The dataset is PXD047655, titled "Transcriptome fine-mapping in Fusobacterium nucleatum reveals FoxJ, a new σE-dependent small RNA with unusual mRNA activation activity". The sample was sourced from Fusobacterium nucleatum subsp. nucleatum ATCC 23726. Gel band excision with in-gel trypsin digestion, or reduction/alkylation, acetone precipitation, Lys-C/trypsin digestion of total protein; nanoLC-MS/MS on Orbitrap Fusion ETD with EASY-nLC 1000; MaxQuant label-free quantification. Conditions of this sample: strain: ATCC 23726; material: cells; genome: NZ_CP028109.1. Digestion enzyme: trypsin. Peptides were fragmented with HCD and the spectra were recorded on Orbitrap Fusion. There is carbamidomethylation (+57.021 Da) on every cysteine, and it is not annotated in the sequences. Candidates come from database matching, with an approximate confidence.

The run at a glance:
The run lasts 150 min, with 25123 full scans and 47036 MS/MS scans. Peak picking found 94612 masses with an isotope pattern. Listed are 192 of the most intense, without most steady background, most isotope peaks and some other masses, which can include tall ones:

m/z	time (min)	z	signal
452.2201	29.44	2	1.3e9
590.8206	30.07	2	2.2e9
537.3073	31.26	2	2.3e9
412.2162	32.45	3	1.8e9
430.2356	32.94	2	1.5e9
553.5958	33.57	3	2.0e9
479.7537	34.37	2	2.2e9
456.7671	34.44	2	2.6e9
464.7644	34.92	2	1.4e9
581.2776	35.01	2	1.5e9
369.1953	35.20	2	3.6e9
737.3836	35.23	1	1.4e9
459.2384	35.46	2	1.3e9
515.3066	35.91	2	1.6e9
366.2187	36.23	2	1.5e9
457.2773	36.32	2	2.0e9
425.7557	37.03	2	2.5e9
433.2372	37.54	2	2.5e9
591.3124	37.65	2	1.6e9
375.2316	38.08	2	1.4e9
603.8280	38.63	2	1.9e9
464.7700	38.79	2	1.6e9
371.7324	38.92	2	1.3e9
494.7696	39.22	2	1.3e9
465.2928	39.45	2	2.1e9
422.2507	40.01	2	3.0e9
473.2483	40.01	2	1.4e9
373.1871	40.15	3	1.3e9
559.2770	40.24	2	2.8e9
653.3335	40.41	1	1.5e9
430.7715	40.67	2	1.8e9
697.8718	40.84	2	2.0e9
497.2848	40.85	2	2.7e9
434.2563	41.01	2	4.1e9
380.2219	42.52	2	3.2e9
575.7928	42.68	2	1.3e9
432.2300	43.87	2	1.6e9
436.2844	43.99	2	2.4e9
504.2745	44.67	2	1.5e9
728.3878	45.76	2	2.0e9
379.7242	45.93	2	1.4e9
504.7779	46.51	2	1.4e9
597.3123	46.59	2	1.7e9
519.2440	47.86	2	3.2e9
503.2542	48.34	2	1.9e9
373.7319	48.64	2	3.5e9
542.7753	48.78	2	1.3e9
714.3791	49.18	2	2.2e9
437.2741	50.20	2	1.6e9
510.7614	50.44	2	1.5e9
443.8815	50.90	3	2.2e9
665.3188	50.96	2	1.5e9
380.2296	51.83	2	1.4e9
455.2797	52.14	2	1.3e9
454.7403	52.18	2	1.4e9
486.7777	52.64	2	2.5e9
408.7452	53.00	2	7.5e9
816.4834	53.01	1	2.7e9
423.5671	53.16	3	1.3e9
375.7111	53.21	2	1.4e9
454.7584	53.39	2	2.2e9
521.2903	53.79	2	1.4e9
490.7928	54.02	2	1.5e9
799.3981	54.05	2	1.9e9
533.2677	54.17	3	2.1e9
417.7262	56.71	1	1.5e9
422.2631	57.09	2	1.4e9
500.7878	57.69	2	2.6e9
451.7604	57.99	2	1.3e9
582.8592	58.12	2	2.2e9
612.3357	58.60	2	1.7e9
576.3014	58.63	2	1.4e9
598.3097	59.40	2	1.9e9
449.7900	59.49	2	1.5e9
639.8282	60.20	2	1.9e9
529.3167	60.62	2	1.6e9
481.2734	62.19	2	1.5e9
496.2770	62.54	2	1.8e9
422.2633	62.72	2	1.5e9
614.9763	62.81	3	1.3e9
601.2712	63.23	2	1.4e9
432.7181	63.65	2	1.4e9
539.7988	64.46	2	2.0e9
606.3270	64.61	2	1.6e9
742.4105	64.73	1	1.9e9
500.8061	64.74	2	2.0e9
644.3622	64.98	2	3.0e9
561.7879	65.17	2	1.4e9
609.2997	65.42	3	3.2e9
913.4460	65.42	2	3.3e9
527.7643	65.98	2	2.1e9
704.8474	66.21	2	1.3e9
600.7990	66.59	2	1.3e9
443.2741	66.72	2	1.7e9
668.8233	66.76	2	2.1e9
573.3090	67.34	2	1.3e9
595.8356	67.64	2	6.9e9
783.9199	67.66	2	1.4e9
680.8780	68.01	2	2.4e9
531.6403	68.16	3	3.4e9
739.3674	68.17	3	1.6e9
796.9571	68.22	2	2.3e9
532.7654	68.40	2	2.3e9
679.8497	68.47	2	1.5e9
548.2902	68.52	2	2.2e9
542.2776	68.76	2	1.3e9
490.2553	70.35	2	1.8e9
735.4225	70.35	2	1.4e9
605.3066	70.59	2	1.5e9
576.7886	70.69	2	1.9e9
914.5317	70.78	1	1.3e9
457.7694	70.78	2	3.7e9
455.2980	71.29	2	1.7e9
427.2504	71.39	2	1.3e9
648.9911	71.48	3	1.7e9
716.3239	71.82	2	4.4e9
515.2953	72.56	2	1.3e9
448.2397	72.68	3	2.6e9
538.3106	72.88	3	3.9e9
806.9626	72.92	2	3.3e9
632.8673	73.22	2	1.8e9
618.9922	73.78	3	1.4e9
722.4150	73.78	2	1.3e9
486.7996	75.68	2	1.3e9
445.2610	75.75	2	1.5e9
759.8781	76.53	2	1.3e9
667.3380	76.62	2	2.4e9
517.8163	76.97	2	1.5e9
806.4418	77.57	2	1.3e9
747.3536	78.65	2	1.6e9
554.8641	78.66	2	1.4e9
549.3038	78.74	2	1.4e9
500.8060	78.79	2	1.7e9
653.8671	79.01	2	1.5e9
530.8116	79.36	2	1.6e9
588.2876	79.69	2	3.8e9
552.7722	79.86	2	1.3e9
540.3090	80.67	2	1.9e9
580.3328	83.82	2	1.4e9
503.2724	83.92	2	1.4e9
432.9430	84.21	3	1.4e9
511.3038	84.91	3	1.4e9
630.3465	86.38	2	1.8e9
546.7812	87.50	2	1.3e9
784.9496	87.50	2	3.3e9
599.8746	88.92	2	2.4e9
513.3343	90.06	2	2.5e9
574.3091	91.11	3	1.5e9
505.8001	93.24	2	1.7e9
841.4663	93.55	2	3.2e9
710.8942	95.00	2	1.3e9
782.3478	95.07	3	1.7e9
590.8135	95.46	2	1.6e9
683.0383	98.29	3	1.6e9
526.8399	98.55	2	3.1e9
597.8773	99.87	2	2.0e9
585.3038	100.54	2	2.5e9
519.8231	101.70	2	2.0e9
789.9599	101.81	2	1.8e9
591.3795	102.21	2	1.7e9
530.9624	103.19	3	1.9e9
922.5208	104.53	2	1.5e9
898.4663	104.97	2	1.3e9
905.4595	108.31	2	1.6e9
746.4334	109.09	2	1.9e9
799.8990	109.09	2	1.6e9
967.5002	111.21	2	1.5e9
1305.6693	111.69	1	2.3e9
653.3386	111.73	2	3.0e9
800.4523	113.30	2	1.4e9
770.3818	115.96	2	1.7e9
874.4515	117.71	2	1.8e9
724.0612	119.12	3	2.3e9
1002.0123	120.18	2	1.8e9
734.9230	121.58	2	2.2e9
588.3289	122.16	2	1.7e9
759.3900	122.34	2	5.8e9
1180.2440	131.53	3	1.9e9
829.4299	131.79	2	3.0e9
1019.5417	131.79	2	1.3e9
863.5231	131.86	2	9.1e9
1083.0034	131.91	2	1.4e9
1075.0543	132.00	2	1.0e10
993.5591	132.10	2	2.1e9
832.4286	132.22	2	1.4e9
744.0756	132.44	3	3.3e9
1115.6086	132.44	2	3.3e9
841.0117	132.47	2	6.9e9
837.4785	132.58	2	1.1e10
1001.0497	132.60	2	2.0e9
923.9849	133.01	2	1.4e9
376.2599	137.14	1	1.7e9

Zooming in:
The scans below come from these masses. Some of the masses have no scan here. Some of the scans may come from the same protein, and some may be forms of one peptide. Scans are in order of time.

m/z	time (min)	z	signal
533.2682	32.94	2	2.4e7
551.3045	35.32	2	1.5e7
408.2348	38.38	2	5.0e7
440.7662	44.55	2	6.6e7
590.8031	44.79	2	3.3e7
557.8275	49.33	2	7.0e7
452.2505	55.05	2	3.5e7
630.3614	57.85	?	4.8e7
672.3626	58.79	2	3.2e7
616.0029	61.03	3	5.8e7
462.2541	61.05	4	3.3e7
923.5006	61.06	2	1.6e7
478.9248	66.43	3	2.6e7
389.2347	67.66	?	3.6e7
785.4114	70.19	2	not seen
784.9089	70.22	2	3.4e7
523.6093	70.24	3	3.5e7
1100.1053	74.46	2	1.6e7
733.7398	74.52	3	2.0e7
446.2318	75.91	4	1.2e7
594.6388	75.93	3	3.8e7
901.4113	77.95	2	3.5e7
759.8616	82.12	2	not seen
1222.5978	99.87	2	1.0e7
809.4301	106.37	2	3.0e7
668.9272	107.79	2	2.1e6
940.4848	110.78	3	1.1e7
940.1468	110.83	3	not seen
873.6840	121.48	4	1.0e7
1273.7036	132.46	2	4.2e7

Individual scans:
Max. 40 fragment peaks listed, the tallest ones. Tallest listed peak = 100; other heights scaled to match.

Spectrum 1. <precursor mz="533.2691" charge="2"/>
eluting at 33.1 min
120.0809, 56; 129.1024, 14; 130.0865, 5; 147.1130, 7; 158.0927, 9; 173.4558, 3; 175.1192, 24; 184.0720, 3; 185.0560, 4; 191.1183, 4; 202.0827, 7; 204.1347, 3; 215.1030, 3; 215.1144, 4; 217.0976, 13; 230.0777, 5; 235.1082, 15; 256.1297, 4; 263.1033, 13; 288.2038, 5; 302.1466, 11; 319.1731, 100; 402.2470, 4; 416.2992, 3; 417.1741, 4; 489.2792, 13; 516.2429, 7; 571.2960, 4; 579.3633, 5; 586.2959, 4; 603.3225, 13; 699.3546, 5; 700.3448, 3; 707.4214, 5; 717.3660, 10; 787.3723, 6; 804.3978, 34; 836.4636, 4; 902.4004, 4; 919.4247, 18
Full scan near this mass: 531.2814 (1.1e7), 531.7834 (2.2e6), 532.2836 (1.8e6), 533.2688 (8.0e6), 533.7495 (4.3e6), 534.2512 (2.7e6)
Fragment annotation:
129.1024: y1-H2O
130.0865: y1-NH3
147.1130: y1
202.0827: a2
230.0777: b2
416.2992: y3
579.3633: y4
707.4214: y5
836.4636: y6
902.4004: b7-NH3
919.4247: b7
Interpretation: NDEQYLRK
Est. probability: 90%
Likely interfering peptide: FDSNNSNIR (2+), giving y1 175.1192, b2 263.1033, y2 288.2038, y3 402.2470, y4 489.2792, y5 603.3225, y6 717.3660, y7 804.3978

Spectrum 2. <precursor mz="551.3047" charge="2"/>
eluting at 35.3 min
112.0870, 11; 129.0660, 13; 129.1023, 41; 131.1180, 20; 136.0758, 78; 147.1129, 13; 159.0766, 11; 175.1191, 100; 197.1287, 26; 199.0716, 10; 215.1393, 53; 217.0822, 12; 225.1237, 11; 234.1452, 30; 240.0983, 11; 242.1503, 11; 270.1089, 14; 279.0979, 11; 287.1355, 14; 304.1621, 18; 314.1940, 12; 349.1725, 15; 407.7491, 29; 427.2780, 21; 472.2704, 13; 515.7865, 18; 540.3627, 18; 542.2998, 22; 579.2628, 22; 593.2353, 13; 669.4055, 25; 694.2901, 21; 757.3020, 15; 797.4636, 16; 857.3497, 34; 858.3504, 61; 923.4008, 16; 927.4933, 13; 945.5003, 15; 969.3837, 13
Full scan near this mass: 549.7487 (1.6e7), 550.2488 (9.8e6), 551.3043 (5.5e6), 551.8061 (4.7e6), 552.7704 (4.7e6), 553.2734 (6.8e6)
Fragment annotation:
112.0870: imm. R-NH3
159.0766: b2
175.1191: y1
270.1089: b3-H2O
314.1940: y2-NH3
407.7491: y6²⁺
427.2780: y3-NH3
472.2704: y7²⁺
515.7865: y8²⁺
540.3627: y4-NH3
542.2998: precursor-H2O²⁺
669.4055: y5-NH3
797.4636: y6-NH3
927.4933: b8
Interpretation: ASEQEIIRR
Est. probability: 99%

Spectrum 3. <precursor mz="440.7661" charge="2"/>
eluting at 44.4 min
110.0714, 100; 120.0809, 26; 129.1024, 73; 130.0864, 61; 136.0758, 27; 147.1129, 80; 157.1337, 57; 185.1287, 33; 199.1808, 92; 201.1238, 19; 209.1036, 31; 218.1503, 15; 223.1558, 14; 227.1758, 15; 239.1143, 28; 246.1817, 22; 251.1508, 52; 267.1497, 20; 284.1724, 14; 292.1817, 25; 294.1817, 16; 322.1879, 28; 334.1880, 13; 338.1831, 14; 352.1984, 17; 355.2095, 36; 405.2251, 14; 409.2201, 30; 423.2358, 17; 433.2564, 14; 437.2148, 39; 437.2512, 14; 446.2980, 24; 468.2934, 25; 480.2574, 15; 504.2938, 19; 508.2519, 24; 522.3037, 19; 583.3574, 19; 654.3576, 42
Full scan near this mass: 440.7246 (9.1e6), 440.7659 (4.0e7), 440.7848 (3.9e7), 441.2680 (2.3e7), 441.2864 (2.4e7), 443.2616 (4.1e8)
Fragment annotation:
110.0714: imm. H
129.1024: y1-H2O
130.0864: y1-NH3
147.1129: y1
157.1337: internal LA-CO
185.1287: internal LA
199.1808: a2
201.1238: y2-NH3
209.1036: internal HA
218.1503: y2
223.1558: internal LH-CO
227.1758: b2
251.1508: internal LH
322.1879: internal LHA
338.1831: y3-NH3
355.2095: y3
437.2148: internal ADLH
468.2934: y4
654.3576: y6
Interpretation: LLADLHAK
Est. probability: 99%

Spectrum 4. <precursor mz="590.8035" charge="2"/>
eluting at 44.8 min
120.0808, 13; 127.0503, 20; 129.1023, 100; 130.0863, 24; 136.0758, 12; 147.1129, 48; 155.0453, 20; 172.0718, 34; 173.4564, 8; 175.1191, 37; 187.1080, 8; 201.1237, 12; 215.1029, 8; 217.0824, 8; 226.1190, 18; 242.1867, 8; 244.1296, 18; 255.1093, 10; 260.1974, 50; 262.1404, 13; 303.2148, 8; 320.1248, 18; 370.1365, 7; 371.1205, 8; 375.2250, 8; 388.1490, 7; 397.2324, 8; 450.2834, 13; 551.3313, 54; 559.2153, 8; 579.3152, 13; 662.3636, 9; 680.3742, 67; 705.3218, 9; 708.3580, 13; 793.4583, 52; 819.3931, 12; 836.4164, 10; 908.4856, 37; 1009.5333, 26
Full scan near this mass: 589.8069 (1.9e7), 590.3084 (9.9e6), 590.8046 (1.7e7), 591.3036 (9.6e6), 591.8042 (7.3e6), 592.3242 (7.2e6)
Fragment annotation:
120.0808: imm. F
155.0453: b2-NH3
172.0718: b2
175.1191: y1
217.0824: internal TD
255.1093: b3-H2O
303.2148: y2
370.1365: b4-H2O
371.1205: b4-NH3
388.1490: b4
397.2324: y6²⁺
450.2834: y3
551.3313: y4
662.3636: y5-H2O
680.3742: y5
793.4583: y6
908.4856: y7
1009.5333: y8
Interpretation: GNTDLETFKR
Est. probability: 99%

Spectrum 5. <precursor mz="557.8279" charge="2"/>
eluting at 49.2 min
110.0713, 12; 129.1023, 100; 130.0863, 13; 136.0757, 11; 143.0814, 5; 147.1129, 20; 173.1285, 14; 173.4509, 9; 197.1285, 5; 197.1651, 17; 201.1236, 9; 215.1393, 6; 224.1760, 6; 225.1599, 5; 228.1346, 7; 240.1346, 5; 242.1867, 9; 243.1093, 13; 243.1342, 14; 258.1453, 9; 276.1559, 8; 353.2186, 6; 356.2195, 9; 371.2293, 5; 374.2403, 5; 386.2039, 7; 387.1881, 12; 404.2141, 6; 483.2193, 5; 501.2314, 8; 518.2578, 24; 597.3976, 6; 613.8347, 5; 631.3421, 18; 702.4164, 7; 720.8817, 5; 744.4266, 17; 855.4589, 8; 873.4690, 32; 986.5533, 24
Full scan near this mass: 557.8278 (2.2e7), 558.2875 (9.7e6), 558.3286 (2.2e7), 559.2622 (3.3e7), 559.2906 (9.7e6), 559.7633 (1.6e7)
Fragment annotation:
129.1023: y1-H2O
130.0863: y1-NH3
147.1129: y1
215.1393: internal LE-CO
224.1760: b2-H2O
225.1599: b2-NH3
228.1346: internal LN
242.1867: b2
243.1093: internal NQ
243.1342: internal LE
258.1453: y2-H2O
276.1559: y2
353.2186: b3-H2O
356.2195: internal LEL
371.2293: b3
386.2039: y3-H2O
387.1881: y3-NH3
404.2141: y3
501.2314: y4-NH3
518.2578: y4
597.3976: b5
631.3421: y5
744.4266: y6
855.4589: y7-H2O
873.4690: y7
986.5533: y8
Interpretation: KLELLNQEK
Est. probability: 99%

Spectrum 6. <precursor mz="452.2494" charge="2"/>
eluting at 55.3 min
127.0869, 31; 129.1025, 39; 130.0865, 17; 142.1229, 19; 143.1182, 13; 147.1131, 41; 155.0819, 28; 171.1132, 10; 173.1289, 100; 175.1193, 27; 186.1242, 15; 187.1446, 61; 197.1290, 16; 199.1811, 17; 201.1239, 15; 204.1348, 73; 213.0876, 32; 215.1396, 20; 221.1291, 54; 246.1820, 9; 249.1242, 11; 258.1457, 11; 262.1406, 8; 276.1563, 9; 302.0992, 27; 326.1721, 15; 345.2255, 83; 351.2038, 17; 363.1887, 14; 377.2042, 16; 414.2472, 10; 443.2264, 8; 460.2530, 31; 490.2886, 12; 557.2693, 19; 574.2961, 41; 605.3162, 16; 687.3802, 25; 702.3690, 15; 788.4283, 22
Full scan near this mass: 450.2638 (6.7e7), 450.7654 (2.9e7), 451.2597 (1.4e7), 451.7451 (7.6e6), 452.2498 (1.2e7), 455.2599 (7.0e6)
Fragment annotation:
129.1025: y1-H2O
130.0865: y1-NH3
147.1131: y1
173.1289: a2
201.1239: b2
258.1457: y2-H2O
276.1563: y2
326.1721: internal LPD
377.2042: y3
490.2886: y4
605.3162: y5
702.3690: y6
Interpretation: SLPDLTEK selected as M+1
Est. probability: 99%

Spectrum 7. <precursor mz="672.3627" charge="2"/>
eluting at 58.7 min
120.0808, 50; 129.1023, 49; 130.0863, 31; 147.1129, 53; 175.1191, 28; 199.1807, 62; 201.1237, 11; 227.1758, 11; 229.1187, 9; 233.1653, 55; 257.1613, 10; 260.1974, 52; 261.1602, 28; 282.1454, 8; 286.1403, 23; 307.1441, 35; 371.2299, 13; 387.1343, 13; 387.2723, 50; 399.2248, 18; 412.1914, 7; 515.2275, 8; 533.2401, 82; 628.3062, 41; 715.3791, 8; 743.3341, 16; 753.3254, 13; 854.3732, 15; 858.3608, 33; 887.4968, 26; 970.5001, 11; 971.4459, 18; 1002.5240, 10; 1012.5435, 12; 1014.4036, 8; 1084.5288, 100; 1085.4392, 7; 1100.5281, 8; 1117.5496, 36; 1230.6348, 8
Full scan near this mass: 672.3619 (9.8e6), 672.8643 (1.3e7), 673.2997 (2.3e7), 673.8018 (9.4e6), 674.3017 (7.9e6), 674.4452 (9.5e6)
Fragment annotation:
129.1023: y1-H2O
130.0863: y1-NH3
147.1129: y1
199.1807: a2
227.1758: b2
260.1974: y2
887.4968: y7
1002.5240: y8
1084.5288: b9
1100.5281: y9-NH3
1117.5496: y9
1230.6348: y10
Interpretation: LIDDLRENDLK
Est. probability: 99%
Likely interfering peptide: FLACTGYPECK (2+), giving b2 261.1602, y2 307.1441, y4 533.2401, y6 753.3254, y7 854.3732, y8 1014.4036, y9 1085.4392

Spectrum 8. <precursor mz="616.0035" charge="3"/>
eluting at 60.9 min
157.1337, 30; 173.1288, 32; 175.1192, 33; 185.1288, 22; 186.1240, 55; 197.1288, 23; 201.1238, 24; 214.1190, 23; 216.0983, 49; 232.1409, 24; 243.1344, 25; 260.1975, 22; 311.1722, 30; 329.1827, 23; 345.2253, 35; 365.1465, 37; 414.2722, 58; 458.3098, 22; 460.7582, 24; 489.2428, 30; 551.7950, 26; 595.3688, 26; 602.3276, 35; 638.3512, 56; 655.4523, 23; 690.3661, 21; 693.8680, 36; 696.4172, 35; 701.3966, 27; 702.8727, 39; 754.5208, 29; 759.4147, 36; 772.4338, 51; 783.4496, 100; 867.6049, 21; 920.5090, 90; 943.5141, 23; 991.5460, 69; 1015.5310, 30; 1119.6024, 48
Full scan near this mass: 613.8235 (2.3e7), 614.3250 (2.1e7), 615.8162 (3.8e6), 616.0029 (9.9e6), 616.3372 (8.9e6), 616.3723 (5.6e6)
Fragment annotation:
173.1288: a2
175.1192: y1
201.1238: b2
216.0983: internal SQ
232.1409: y2
243.1344: internal LE
311.1722: b3-H2O
329.1827: b3
345.2253: y3
458.3098: y4
460.7582: y8²⁺
551.7950: y10-NH3²⁺
595.3688: y5
638.3512: y12²⁺
693.8680: y13-H2O²⁺
696.4172: y6
702.8727: y13²⁺
759.4147: y14²⁺
783.4496: y7
920.5090: y8
991.5460: y9
1119.6024: y10
Interpretation: LSQLEGVQAHSTHILGR
Est. probability: 99%

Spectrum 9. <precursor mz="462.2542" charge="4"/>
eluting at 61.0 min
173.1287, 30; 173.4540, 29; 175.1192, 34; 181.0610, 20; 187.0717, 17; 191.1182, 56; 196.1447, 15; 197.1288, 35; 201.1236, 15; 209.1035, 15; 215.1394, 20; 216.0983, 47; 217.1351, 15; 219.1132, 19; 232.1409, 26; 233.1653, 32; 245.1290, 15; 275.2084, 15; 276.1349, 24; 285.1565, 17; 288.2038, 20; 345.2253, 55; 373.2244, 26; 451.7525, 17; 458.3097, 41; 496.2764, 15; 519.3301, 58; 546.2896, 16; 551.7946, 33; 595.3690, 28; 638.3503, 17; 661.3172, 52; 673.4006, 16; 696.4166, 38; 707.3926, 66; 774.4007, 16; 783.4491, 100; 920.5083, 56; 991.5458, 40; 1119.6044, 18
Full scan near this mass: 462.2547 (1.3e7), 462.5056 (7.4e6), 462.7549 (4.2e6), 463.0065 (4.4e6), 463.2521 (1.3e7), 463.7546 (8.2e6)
Same neutral mass as scan 8, in a different charge state and at about the same time. The peaks in common include scan 8's y4, y5, y6, y7, y8, y9, y10 and y12²⁺.
Fragment annotation:
173.1287: a2
175.1192: y1
187.0717: internal EG
201.1236: b2
209.1035: internal AH
216.0983: internal SQ
232.1409: y2
285.1565: internal GVQ
345.2253: y3
451.7525: y8-H2O²⁺
458.3097: y4
496.2764: y9²⁺
551.7946: y10-NH3²⁺
595.3690: y5
638.3503: y12²⁺
696.4166: y6
783.4491: y7
920.5083: y8
991.5458: y9
1119.6044: y10
Interpretation: LSQLEGVQAHSTHILGR
Est. probability: 99%

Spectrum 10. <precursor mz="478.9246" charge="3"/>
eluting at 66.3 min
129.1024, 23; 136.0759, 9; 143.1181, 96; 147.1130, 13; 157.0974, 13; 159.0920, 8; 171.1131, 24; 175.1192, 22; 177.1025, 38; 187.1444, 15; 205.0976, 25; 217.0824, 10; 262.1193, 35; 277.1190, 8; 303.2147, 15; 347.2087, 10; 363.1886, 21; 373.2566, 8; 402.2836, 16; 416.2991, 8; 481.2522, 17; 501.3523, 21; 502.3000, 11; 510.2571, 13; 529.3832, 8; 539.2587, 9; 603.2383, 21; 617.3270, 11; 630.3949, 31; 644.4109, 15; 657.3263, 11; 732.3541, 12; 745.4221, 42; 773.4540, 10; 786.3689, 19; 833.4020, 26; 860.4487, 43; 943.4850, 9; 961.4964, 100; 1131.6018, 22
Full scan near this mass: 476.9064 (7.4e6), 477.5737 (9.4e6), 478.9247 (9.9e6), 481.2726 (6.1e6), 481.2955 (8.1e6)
Fragment annotation:
129.1024: a2
143.1181: internal GI-CO
147.1130: y1
157.0974: b2
171.1131: internal GI
177.1025: internal GF-CO
205.0976: internal GF
217.0824: internal TD
262.1193: internal GFG
303.2147: y2
402.2836: y3
481.2522: y8²⁺
501.3523: y4
630.3949: y5
745.4221: y6
860.4487: y7
943.4850: y8-H2O
961.4964: y8
1131.6018: y10
Interpretation: VGFGITDDEVVRK
Est. probability: 99%

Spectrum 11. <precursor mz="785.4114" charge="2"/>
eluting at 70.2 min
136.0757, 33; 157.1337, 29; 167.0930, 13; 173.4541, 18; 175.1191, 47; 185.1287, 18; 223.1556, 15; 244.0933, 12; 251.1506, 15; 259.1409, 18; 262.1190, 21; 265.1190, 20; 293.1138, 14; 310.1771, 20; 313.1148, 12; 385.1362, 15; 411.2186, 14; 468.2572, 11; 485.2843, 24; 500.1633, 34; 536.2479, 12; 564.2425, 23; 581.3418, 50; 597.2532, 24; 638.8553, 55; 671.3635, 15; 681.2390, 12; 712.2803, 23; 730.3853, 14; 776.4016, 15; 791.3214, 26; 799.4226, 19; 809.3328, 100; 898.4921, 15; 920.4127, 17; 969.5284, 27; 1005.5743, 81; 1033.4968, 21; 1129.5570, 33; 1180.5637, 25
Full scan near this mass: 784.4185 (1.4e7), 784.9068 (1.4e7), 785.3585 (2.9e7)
Fragment annotation:
136.0757: imm. Y
157.1337: internal AL-CO
175.1191: y1
185.1287: internal AL
259.1409: y2-NH3
265.1190: a2
293.1138: b2
536.2479: a4
564.2425: b4
581.3418: y10²⁺
638.8553: y11²⁺
776.4016: precursor-NH3²⁺
920.4127: b8
1005.5743: y9
1033.4968: b9
1180.5637: b10
Interpretation: YEDRPSTALFITR selected as M+1
Est. probability: 99%

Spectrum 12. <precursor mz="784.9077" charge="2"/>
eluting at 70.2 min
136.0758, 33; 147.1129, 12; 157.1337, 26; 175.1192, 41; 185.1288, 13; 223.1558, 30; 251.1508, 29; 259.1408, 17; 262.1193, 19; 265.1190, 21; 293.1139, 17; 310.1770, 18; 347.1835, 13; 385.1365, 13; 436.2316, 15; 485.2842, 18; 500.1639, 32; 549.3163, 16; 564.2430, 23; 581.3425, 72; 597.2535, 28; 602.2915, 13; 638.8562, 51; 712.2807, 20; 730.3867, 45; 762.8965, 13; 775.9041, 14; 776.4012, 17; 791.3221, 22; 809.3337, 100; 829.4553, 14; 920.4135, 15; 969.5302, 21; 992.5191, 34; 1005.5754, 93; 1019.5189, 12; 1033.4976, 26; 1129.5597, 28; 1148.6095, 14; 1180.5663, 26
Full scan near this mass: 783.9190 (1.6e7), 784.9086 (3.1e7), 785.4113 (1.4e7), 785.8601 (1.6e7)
Fragment annotation:
136.0758: imm. Y
157.1337: internal AL-CO
175.1192: y1
185.1288: internal AL
259.1408: y2-NH3
265.1190: a2
293.1139: b2
564.2430: b4
581.3425: y10²⁺
638.8562: y11²⁺
775.9041: precursor-H2O²⁺
776.4012: precursor-NH3²⁺
920.4135: b8
1005.5754: y9
1033.4976: b9
1180.5663: b10
Interpretation: YEDRPSTALFITR
Est. probability: 99%

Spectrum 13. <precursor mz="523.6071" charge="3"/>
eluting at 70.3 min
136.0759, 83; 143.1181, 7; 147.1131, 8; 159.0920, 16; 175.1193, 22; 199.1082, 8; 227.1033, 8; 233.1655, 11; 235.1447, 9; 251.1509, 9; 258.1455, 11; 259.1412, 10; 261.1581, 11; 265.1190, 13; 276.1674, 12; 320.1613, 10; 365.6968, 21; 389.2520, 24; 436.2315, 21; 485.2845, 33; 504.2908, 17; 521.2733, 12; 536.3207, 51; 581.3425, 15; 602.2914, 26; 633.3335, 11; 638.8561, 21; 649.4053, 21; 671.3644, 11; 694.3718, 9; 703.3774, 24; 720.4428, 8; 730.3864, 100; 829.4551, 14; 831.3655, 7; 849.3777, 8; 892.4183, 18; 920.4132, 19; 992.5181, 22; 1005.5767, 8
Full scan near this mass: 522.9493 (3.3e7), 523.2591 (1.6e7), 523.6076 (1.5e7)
The same neutral mass as scan 12, in a different charge state and at about the same time. The peaks in common include that scan's b8, y1, y9, y10²⁺ and y11²⁺.
Fragment annotation:
136.0759: imm. Y
175.1193: y1
233.1655: internal LF-CO
259.1412: y2-NH3
261.1581: internal LF
265.1190: a2
276.1674: y2
389.2520: y3
536.3207: y4
581.3425: y10²⁺
638.8561: y11²⁺
649.4053: y5
694.3718: y12-H2O²⁺
703.3774: y12²⁺
720.4428: y6
831.3655: b7-H2O
849.3777: b7
892.4183: a8
920.4132: b8
1005.5767: y9
Interpretation: YEDRPSTALFITR
Est. probability: 99%

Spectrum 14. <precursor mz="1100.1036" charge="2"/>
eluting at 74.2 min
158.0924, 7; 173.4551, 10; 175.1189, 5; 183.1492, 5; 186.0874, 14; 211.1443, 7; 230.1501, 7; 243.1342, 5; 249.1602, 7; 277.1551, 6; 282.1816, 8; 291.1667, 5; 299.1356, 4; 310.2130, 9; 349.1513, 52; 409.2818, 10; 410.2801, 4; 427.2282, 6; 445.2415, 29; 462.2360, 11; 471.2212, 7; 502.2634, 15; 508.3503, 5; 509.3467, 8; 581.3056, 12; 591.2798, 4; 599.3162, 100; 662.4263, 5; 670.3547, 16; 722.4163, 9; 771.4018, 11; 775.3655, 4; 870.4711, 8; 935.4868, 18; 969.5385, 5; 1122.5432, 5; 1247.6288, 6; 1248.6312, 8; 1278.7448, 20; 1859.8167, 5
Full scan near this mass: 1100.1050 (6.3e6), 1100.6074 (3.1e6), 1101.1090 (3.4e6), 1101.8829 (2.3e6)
Fragment annotation:
158.0924: a2
183.1492: internal PI-CO
186.0874: b2
211.1443: internal PI
230.1501: internal TK
243.1342: internal IE
249.1602: internal YI-CO
277.1551: internal YI
291.1667: y3
299.1356: internal GPGS
310.2130: internal PIV
349.1513: b3
409.2818: internal PIVV
427.2282: y5-H2O
445.2415: y5
462.2360: b4
502.2634: y6
508.3503: internal PIVVV
581.3056: y7-H2O
591.2798: b5
599.3162: y7
670.3547: y8
771.4018: y9
775.3655: b7-H2O
870.4711: y10
969.5385: y11
1278.7448: y14
Interpretation: NAYIETTKPIVVVTAPGPGSGK
Est. probability: 99%

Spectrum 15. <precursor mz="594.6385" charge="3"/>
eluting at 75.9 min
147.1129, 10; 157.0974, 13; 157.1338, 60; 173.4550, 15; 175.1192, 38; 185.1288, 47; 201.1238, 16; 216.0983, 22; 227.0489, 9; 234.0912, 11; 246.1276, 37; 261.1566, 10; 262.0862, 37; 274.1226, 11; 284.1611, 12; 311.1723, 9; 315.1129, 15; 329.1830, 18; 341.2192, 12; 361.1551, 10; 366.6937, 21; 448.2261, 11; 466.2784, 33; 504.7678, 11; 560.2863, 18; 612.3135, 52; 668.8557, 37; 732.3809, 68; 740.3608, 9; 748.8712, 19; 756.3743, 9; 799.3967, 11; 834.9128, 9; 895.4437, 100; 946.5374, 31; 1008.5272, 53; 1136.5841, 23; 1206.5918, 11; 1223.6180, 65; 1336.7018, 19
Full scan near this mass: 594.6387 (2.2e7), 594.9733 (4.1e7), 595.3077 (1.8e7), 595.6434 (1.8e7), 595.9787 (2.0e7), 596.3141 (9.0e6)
Fragment annotation:
157.1338: a2
175.1192: y1
185.1288: b2
201.1238: internal LS
216.0983: internal SQ
234.0912: internal TC-CO
246.1276: internal CL-CO
262.0862: internal TC
274.1226: internal CL
311.1723: internal LSQ-H2O
329.1830: internal LSQ
361.1551: internal CLS
366.6937: y5²⁺
448.2261: y6²⁺
466.2784: y3
504.7678: y7²⁺
560.2863: y8-NH3²⁺
612.3135: y9²⁺
668.8557: y10²⁺
732.3809: y5
748.8712: y11²⁺
756.3743: b7-H2O
799.3967: y12²⁺
834.9128: y13²⁺
895.4437: y6
1008.5272: y7
1136.5841: y8
1206.5918: y9-NH3
1223.6180: y9
1336.7018: y10
Interpretation: LATCLSQLYHEYKR
Est. probability: 99%

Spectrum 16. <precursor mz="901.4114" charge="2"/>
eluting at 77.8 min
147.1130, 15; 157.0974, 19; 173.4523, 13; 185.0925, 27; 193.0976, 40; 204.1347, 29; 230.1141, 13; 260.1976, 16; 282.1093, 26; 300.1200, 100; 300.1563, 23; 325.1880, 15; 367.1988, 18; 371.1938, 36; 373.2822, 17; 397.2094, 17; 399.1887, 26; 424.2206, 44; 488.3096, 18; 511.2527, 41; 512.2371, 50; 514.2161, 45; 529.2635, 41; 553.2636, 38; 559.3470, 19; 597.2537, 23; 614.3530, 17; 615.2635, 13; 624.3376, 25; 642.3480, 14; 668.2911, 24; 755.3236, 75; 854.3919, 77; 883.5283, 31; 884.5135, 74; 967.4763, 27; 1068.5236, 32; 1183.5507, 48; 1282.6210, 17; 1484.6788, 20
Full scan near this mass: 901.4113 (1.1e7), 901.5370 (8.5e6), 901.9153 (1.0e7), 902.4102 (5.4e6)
Fragment annotation:
147.1130: y1
193.0976: a2
204.1347: y2
282.1093: internal PSD-H2O
300.1200: internal PSD
367.1988: y3
399.1887: internal PSDV
424.2206: y4
514.2161: internal PSDVD
553.2636: y5
615.2635: internal PSDVDT
668.2911: y6
755.3236: y7
854.3919: y8
967.4763: y9
1068.5236: y10
1183.5507: y11
1282.6210: y12
1484.6788: y14
Interpretation: GYPSDVDTIVSDEGYGK
Est. probability: 99%

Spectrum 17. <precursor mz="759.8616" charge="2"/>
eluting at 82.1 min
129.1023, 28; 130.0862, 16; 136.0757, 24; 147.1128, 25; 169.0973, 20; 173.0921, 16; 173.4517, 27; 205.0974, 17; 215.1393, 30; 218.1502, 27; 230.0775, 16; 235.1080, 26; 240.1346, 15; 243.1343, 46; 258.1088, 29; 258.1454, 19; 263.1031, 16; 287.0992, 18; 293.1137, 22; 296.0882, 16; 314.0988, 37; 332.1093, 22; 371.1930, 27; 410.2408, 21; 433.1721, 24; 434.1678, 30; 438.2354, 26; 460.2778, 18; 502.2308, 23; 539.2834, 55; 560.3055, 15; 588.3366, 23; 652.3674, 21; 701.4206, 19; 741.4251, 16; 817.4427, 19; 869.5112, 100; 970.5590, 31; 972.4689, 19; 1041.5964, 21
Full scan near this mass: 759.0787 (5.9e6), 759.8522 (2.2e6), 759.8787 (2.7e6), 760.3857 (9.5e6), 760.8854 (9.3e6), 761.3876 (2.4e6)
Fragment annotation:
129.1023: y1-H2O
130.0862: y1-NH3
136.0757: imm. Y
147.1128: y1
205.0974: b2
258.1454: y2-NH3
434.1678: b4
438.2354: y3
972.4689: y7
Interpretation: FGNDILEYEYQK
Est. probability: 90%

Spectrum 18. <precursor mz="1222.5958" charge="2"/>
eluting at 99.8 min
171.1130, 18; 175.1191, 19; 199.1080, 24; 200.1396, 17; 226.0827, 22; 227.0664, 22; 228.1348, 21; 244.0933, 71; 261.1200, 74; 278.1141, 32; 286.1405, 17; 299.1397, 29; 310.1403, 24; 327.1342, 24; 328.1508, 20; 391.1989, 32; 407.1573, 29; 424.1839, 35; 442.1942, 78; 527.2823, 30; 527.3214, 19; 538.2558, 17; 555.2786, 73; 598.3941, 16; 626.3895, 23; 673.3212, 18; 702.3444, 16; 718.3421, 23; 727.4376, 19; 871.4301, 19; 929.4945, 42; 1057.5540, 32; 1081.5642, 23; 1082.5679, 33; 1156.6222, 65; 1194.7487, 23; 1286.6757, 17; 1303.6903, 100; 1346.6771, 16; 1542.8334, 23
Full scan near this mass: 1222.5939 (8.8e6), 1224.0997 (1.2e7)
Fragment annotation:
171.1130: internal LG
199.1080: internal PT
200.1396: internal QV-CO
228.1348: internal QV
244.0933: y2-NH3
261.1200: y2
278.1141: internal YN
286.1405: internal GID
299.1397: internal YY-CO
310.1403: internal PTE-H2O
327.1342: internal YY
328.1508: internal PTE
391.1989: internal NLY
407.1573: y3-NH3
424.1839: y3
442.1942: internal PTEN
527.3214: b5
555.2786: internal PTENL
598.3941: a6
626.3895: b6
718.3421: internal PTENLY
727.4376: b7
929.4945: b9
1057.5540: b10
1156.6222: b11
1286.6757: b12-NH3
1303.6903: b12
Interpretation: KLGIDVTSDQVFPTENLYYNQ
Est. probability: 90%

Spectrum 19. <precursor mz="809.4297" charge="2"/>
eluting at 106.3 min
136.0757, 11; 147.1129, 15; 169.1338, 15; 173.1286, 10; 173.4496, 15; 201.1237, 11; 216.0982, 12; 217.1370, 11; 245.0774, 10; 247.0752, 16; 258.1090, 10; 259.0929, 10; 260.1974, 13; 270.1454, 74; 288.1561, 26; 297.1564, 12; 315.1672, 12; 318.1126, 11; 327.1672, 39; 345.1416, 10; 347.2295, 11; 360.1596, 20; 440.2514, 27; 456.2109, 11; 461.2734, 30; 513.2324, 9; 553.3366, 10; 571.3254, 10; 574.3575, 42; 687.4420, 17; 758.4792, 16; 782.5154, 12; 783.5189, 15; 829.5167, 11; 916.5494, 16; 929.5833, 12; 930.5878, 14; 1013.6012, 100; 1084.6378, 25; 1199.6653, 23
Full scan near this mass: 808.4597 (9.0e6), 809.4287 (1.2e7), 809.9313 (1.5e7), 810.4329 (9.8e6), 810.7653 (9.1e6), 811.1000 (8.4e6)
Fragment annotation:
147.1129: y1
173.1286: internal SL-CO
201.1237: internal SL
247.0752: internal MD
260.1974: y2
270.1454: b3-H2O
288.1561: b3
297.1564: internal LNS-H2O
315.1672: internal LNS
318.1126: internal MDA
327.1672: internal APSA
347.2295: y3
360.1596: internal LMD
440.2514: internal PSAAI
461.2734: y4
553.3366: internal PSAAIL
574.3575: y5
687.4420: y6
758.4792: y7
829.5167: y8
916.5494: y9
1013.6012: y10
1084.6378: y11
1199.6653: y12
Interpretation: SSLMDAPSAAILNSLK
Est. probability: 99%

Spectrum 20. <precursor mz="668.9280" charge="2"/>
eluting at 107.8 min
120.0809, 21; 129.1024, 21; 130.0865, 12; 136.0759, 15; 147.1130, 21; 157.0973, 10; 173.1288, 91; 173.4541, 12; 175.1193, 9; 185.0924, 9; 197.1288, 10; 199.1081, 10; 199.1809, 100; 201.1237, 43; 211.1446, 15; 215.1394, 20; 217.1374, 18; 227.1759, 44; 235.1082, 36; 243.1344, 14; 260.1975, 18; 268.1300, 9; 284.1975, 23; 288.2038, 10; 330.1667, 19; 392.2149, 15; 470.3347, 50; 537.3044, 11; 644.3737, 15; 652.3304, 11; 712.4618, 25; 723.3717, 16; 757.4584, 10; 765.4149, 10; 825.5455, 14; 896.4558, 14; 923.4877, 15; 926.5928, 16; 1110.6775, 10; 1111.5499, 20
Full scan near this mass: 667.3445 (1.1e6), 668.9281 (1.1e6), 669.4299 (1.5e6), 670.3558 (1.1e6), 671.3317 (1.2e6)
Fragment annotation:
129.1024: y1-H2O
130.0865: y1-NH3
147.1130: y1
199.1809: a2
227.1759: b2
260.1975: y2
470.3347: y4
712.4618: y6
825.5455: y7
926.5928: y8
1110.6775: y10
Interpretation: LISPTILEPIIK
Est. probability: 99%

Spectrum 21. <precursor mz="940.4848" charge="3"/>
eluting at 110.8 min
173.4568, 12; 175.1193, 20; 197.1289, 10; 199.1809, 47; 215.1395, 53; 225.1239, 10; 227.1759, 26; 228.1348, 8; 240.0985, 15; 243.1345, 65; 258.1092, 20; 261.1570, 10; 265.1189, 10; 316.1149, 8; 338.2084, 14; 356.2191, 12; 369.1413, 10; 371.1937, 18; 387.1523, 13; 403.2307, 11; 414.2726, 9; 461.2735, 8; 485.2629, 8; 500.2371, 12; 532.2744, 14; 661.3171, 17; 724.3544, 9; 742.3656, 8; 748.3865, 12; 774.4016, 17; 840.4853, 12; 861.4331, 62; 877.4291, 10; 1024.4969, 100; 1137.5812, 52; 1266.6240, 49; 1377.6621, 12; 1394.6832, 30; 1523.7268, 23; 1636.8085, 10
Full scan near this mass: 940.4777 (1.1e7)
Fragment annotation:
199.1809: a2
227.1759: b2
261.1570: y2
461.2735: y4
748.3865: y7
877.4291: y8
Interpretation: LIAEYDYLTNKFELNLEGTESLNK selected as M+2
Est. probability: 55%

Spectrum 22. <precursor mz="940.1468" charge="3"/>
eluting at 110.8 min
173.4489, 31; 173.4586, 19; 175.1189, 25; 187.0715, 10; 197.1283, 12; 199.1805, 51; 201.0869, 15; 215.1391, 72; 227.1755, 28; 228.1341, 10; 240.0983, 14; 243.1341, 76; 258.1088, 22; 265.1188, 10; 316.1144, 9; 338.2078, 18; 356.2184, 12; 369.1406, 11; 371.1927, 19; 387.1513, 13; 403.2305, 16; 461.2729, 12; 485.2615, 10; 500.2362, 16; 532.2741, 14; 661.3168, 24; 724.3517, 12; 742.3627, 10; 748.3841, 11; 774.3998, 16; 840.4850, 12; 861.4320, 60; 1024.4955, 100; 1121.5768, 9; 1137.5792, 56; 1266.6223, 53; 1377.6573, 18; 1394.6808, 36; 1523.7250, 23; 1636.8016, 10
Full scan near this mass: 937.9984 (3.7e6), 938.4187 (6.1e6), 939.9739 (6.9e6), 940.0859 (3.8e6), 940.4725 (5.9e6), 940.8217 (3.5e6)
Fragment annotation:
199.1805: a2
227.1755: b2
461.2729: y4
748.3841: y7
Interpretation: LIAEYDYLTNKFELNLEGTESLNK selected as M+1
Est. probability: 50%

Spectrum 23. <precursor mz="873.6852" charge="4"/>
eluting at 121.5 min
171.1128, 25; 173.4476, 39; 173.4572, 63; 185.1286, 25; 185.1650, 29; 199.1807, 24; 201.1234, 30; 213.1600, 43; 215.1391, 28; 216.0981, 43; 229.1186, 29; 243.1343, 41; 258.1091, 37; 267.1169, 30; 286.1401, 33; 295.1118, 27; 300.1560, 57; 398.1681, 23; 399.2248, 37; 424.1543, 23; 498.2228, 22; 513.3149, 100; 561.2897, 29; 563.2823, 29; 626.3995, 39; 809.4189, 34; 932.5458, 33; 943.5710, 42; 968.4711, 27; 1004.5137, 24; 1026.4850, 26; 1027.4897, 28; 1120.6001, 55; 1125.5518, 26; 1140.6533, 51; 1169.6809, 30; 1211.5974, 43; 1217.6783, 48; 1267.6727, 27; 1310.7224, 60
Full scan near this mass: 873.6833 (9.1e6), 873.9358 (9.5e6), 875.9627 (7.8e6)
Fragment annotation: no ion series assigned
Interpretation: unknown

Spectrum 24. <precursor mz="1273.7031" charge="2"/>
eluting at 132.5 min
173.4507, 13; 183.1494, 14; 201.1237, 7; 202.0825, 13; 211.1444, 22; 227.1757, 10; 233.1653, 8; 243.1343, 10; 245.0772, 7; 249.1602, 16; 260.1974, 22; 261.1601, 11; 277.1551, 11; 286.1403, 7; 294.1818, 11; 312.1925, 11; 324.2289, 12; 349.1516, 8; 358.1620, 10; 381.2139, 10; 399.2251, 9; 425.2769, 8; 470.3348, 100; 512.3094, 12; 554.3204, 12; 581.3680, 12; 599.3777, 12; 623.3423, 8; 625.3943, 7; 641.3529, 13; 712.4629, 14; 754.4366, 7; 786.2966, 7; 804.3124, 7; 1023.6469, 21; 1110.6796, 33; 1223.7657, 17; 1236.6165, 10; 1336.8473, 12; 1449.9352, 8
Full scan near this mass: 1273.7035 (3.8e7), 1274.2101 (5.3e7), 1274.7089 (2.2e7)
Against scan 20, the neutral mass is about 1209.55 Da heavier. Recurring here: scan 20's y2, y4, y6 and y10.
Fragment annotation:
183.1494: internal PI-CO
201.1237: internal LS
202.0825: internal SN
211.1444: internal PI
227.1757: internal LL
243.1343: internal EL
245.0772: internal DE
249.1602: a2
260.1974: y2
277.1551: b2
286.1403: internal SPT
294.1818: internal PTI-H2O
312.1925: internal PTI
324.2289: internal PII
349.1516: internal SNF
358.1620: internal DEL
399.2251: internal ISPT
425.2769: internal PTIL
470.3348: y4
554.3204: internal PTILE
581.3680: y5-H2O
599.3777: y5
712.4629: y6
1023.6469: y9
1110.6796: y10
1223.7657: y11
1336.8473: y12
1449.9352: y13
Interpretation: YLSNFDDELLLISPTILEPIIK
Est. probability: 90%

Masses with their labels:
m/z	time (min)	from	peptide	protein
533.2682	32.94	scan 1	NDEQYLRK	FN1121
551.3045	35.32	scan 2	ASEQEIIRR	FN1121
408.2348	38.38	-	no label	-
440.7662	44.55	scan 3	LLADLHAK	FN1121
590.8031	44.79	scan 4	GNTDLETFKR	FN1121
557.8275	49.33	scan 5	KLELLNQEK	FN1121
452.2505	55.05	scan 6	SLPDLTEK selected as M+1	Putative phage tail component domain protein (D5RDQ1)
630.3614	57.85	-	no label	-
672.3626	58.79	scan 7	LIDDLRENDLK	FN1121
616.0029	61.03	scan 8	LSQLEGVQAHSTHILGR	FN1121
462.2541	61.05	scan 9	LSQLEGVQAHSTHILGR	FN1121
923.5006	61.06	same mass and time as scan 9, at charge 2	LSQLEGVQAHSTHILGR	FN1121
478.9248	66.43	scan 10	VGFGITDDEVVRK	FN1121
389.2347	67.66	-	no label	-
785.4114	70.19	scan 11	YEDRPSTALFITR selected as M+1	FN1121
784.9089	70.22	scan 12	YEDRPSTALFITR	FN1121
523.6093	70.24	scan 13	YEDRPSTALFITR	FN1121
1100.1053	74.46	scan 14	NAYIETTKPIVVVTAPGPGSGK	FN1121
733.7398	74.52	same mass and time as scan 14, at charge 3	NAYIETTKPIVVVTAPGPGSGK	FN1121
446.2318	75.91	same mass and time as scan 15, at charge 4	LATCLSQLYHEYKR	FN1121
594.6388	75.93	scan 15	LATCLSQLYHEYKR	FN1121
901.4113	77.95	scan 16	GYPSDVDTIVSDEGYGK	FN1121
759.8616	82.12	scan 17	FGNDILEYEYQK	Putative phage tail component domain protein (D5RDQ1)
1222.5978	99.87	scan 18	KLGIDVTSDQVFPTENLYYNQ	FN1121
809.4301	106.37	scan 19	SSLMDAPSAAILNSLK	FN1121
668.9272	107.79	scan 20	LISPTILEPIIK	FN1121
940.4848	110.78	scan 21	LIAEYDYLTNKFELNLEGTESLNK selected as M+2 (uncertain)	Putative phage tail component domain protein (D5RDQ1), if the peptide is right
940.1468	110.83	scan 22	LIAEYDYLTNKFELNLEGTESLNK selected as M+1 (uncertain)	Putative phage tail component domain protein (D5RDQ1), if the peptide is right
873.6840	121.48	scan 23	no label	-
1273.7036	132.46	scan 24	YLSNFDDELLLISPTILEPIIK	FN1121

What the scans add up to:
- Scans 1, 2, 3, 4, 5, 7, 8, 9, 10, 11, 12, 13, 14, 15, 16, 18, 19, 20 and 24: 16 peptides of UPF0371 protein FN1121 (FN1121, Q8REI1). These scans cover residues 36-43, 96-106, 115-127, 143-195, 285-306, 317-326, 350-358, 386-423 and 462-506 of its 506 residues.
- Scans 6 and 17: 2 peptides of Putative phage tail component domain protein (HMPREF0397_1336, D5RDQ1). These scans cover residues 97-108 and 344-351 of its 370 residues. Scans 21 and 22 may belong here too.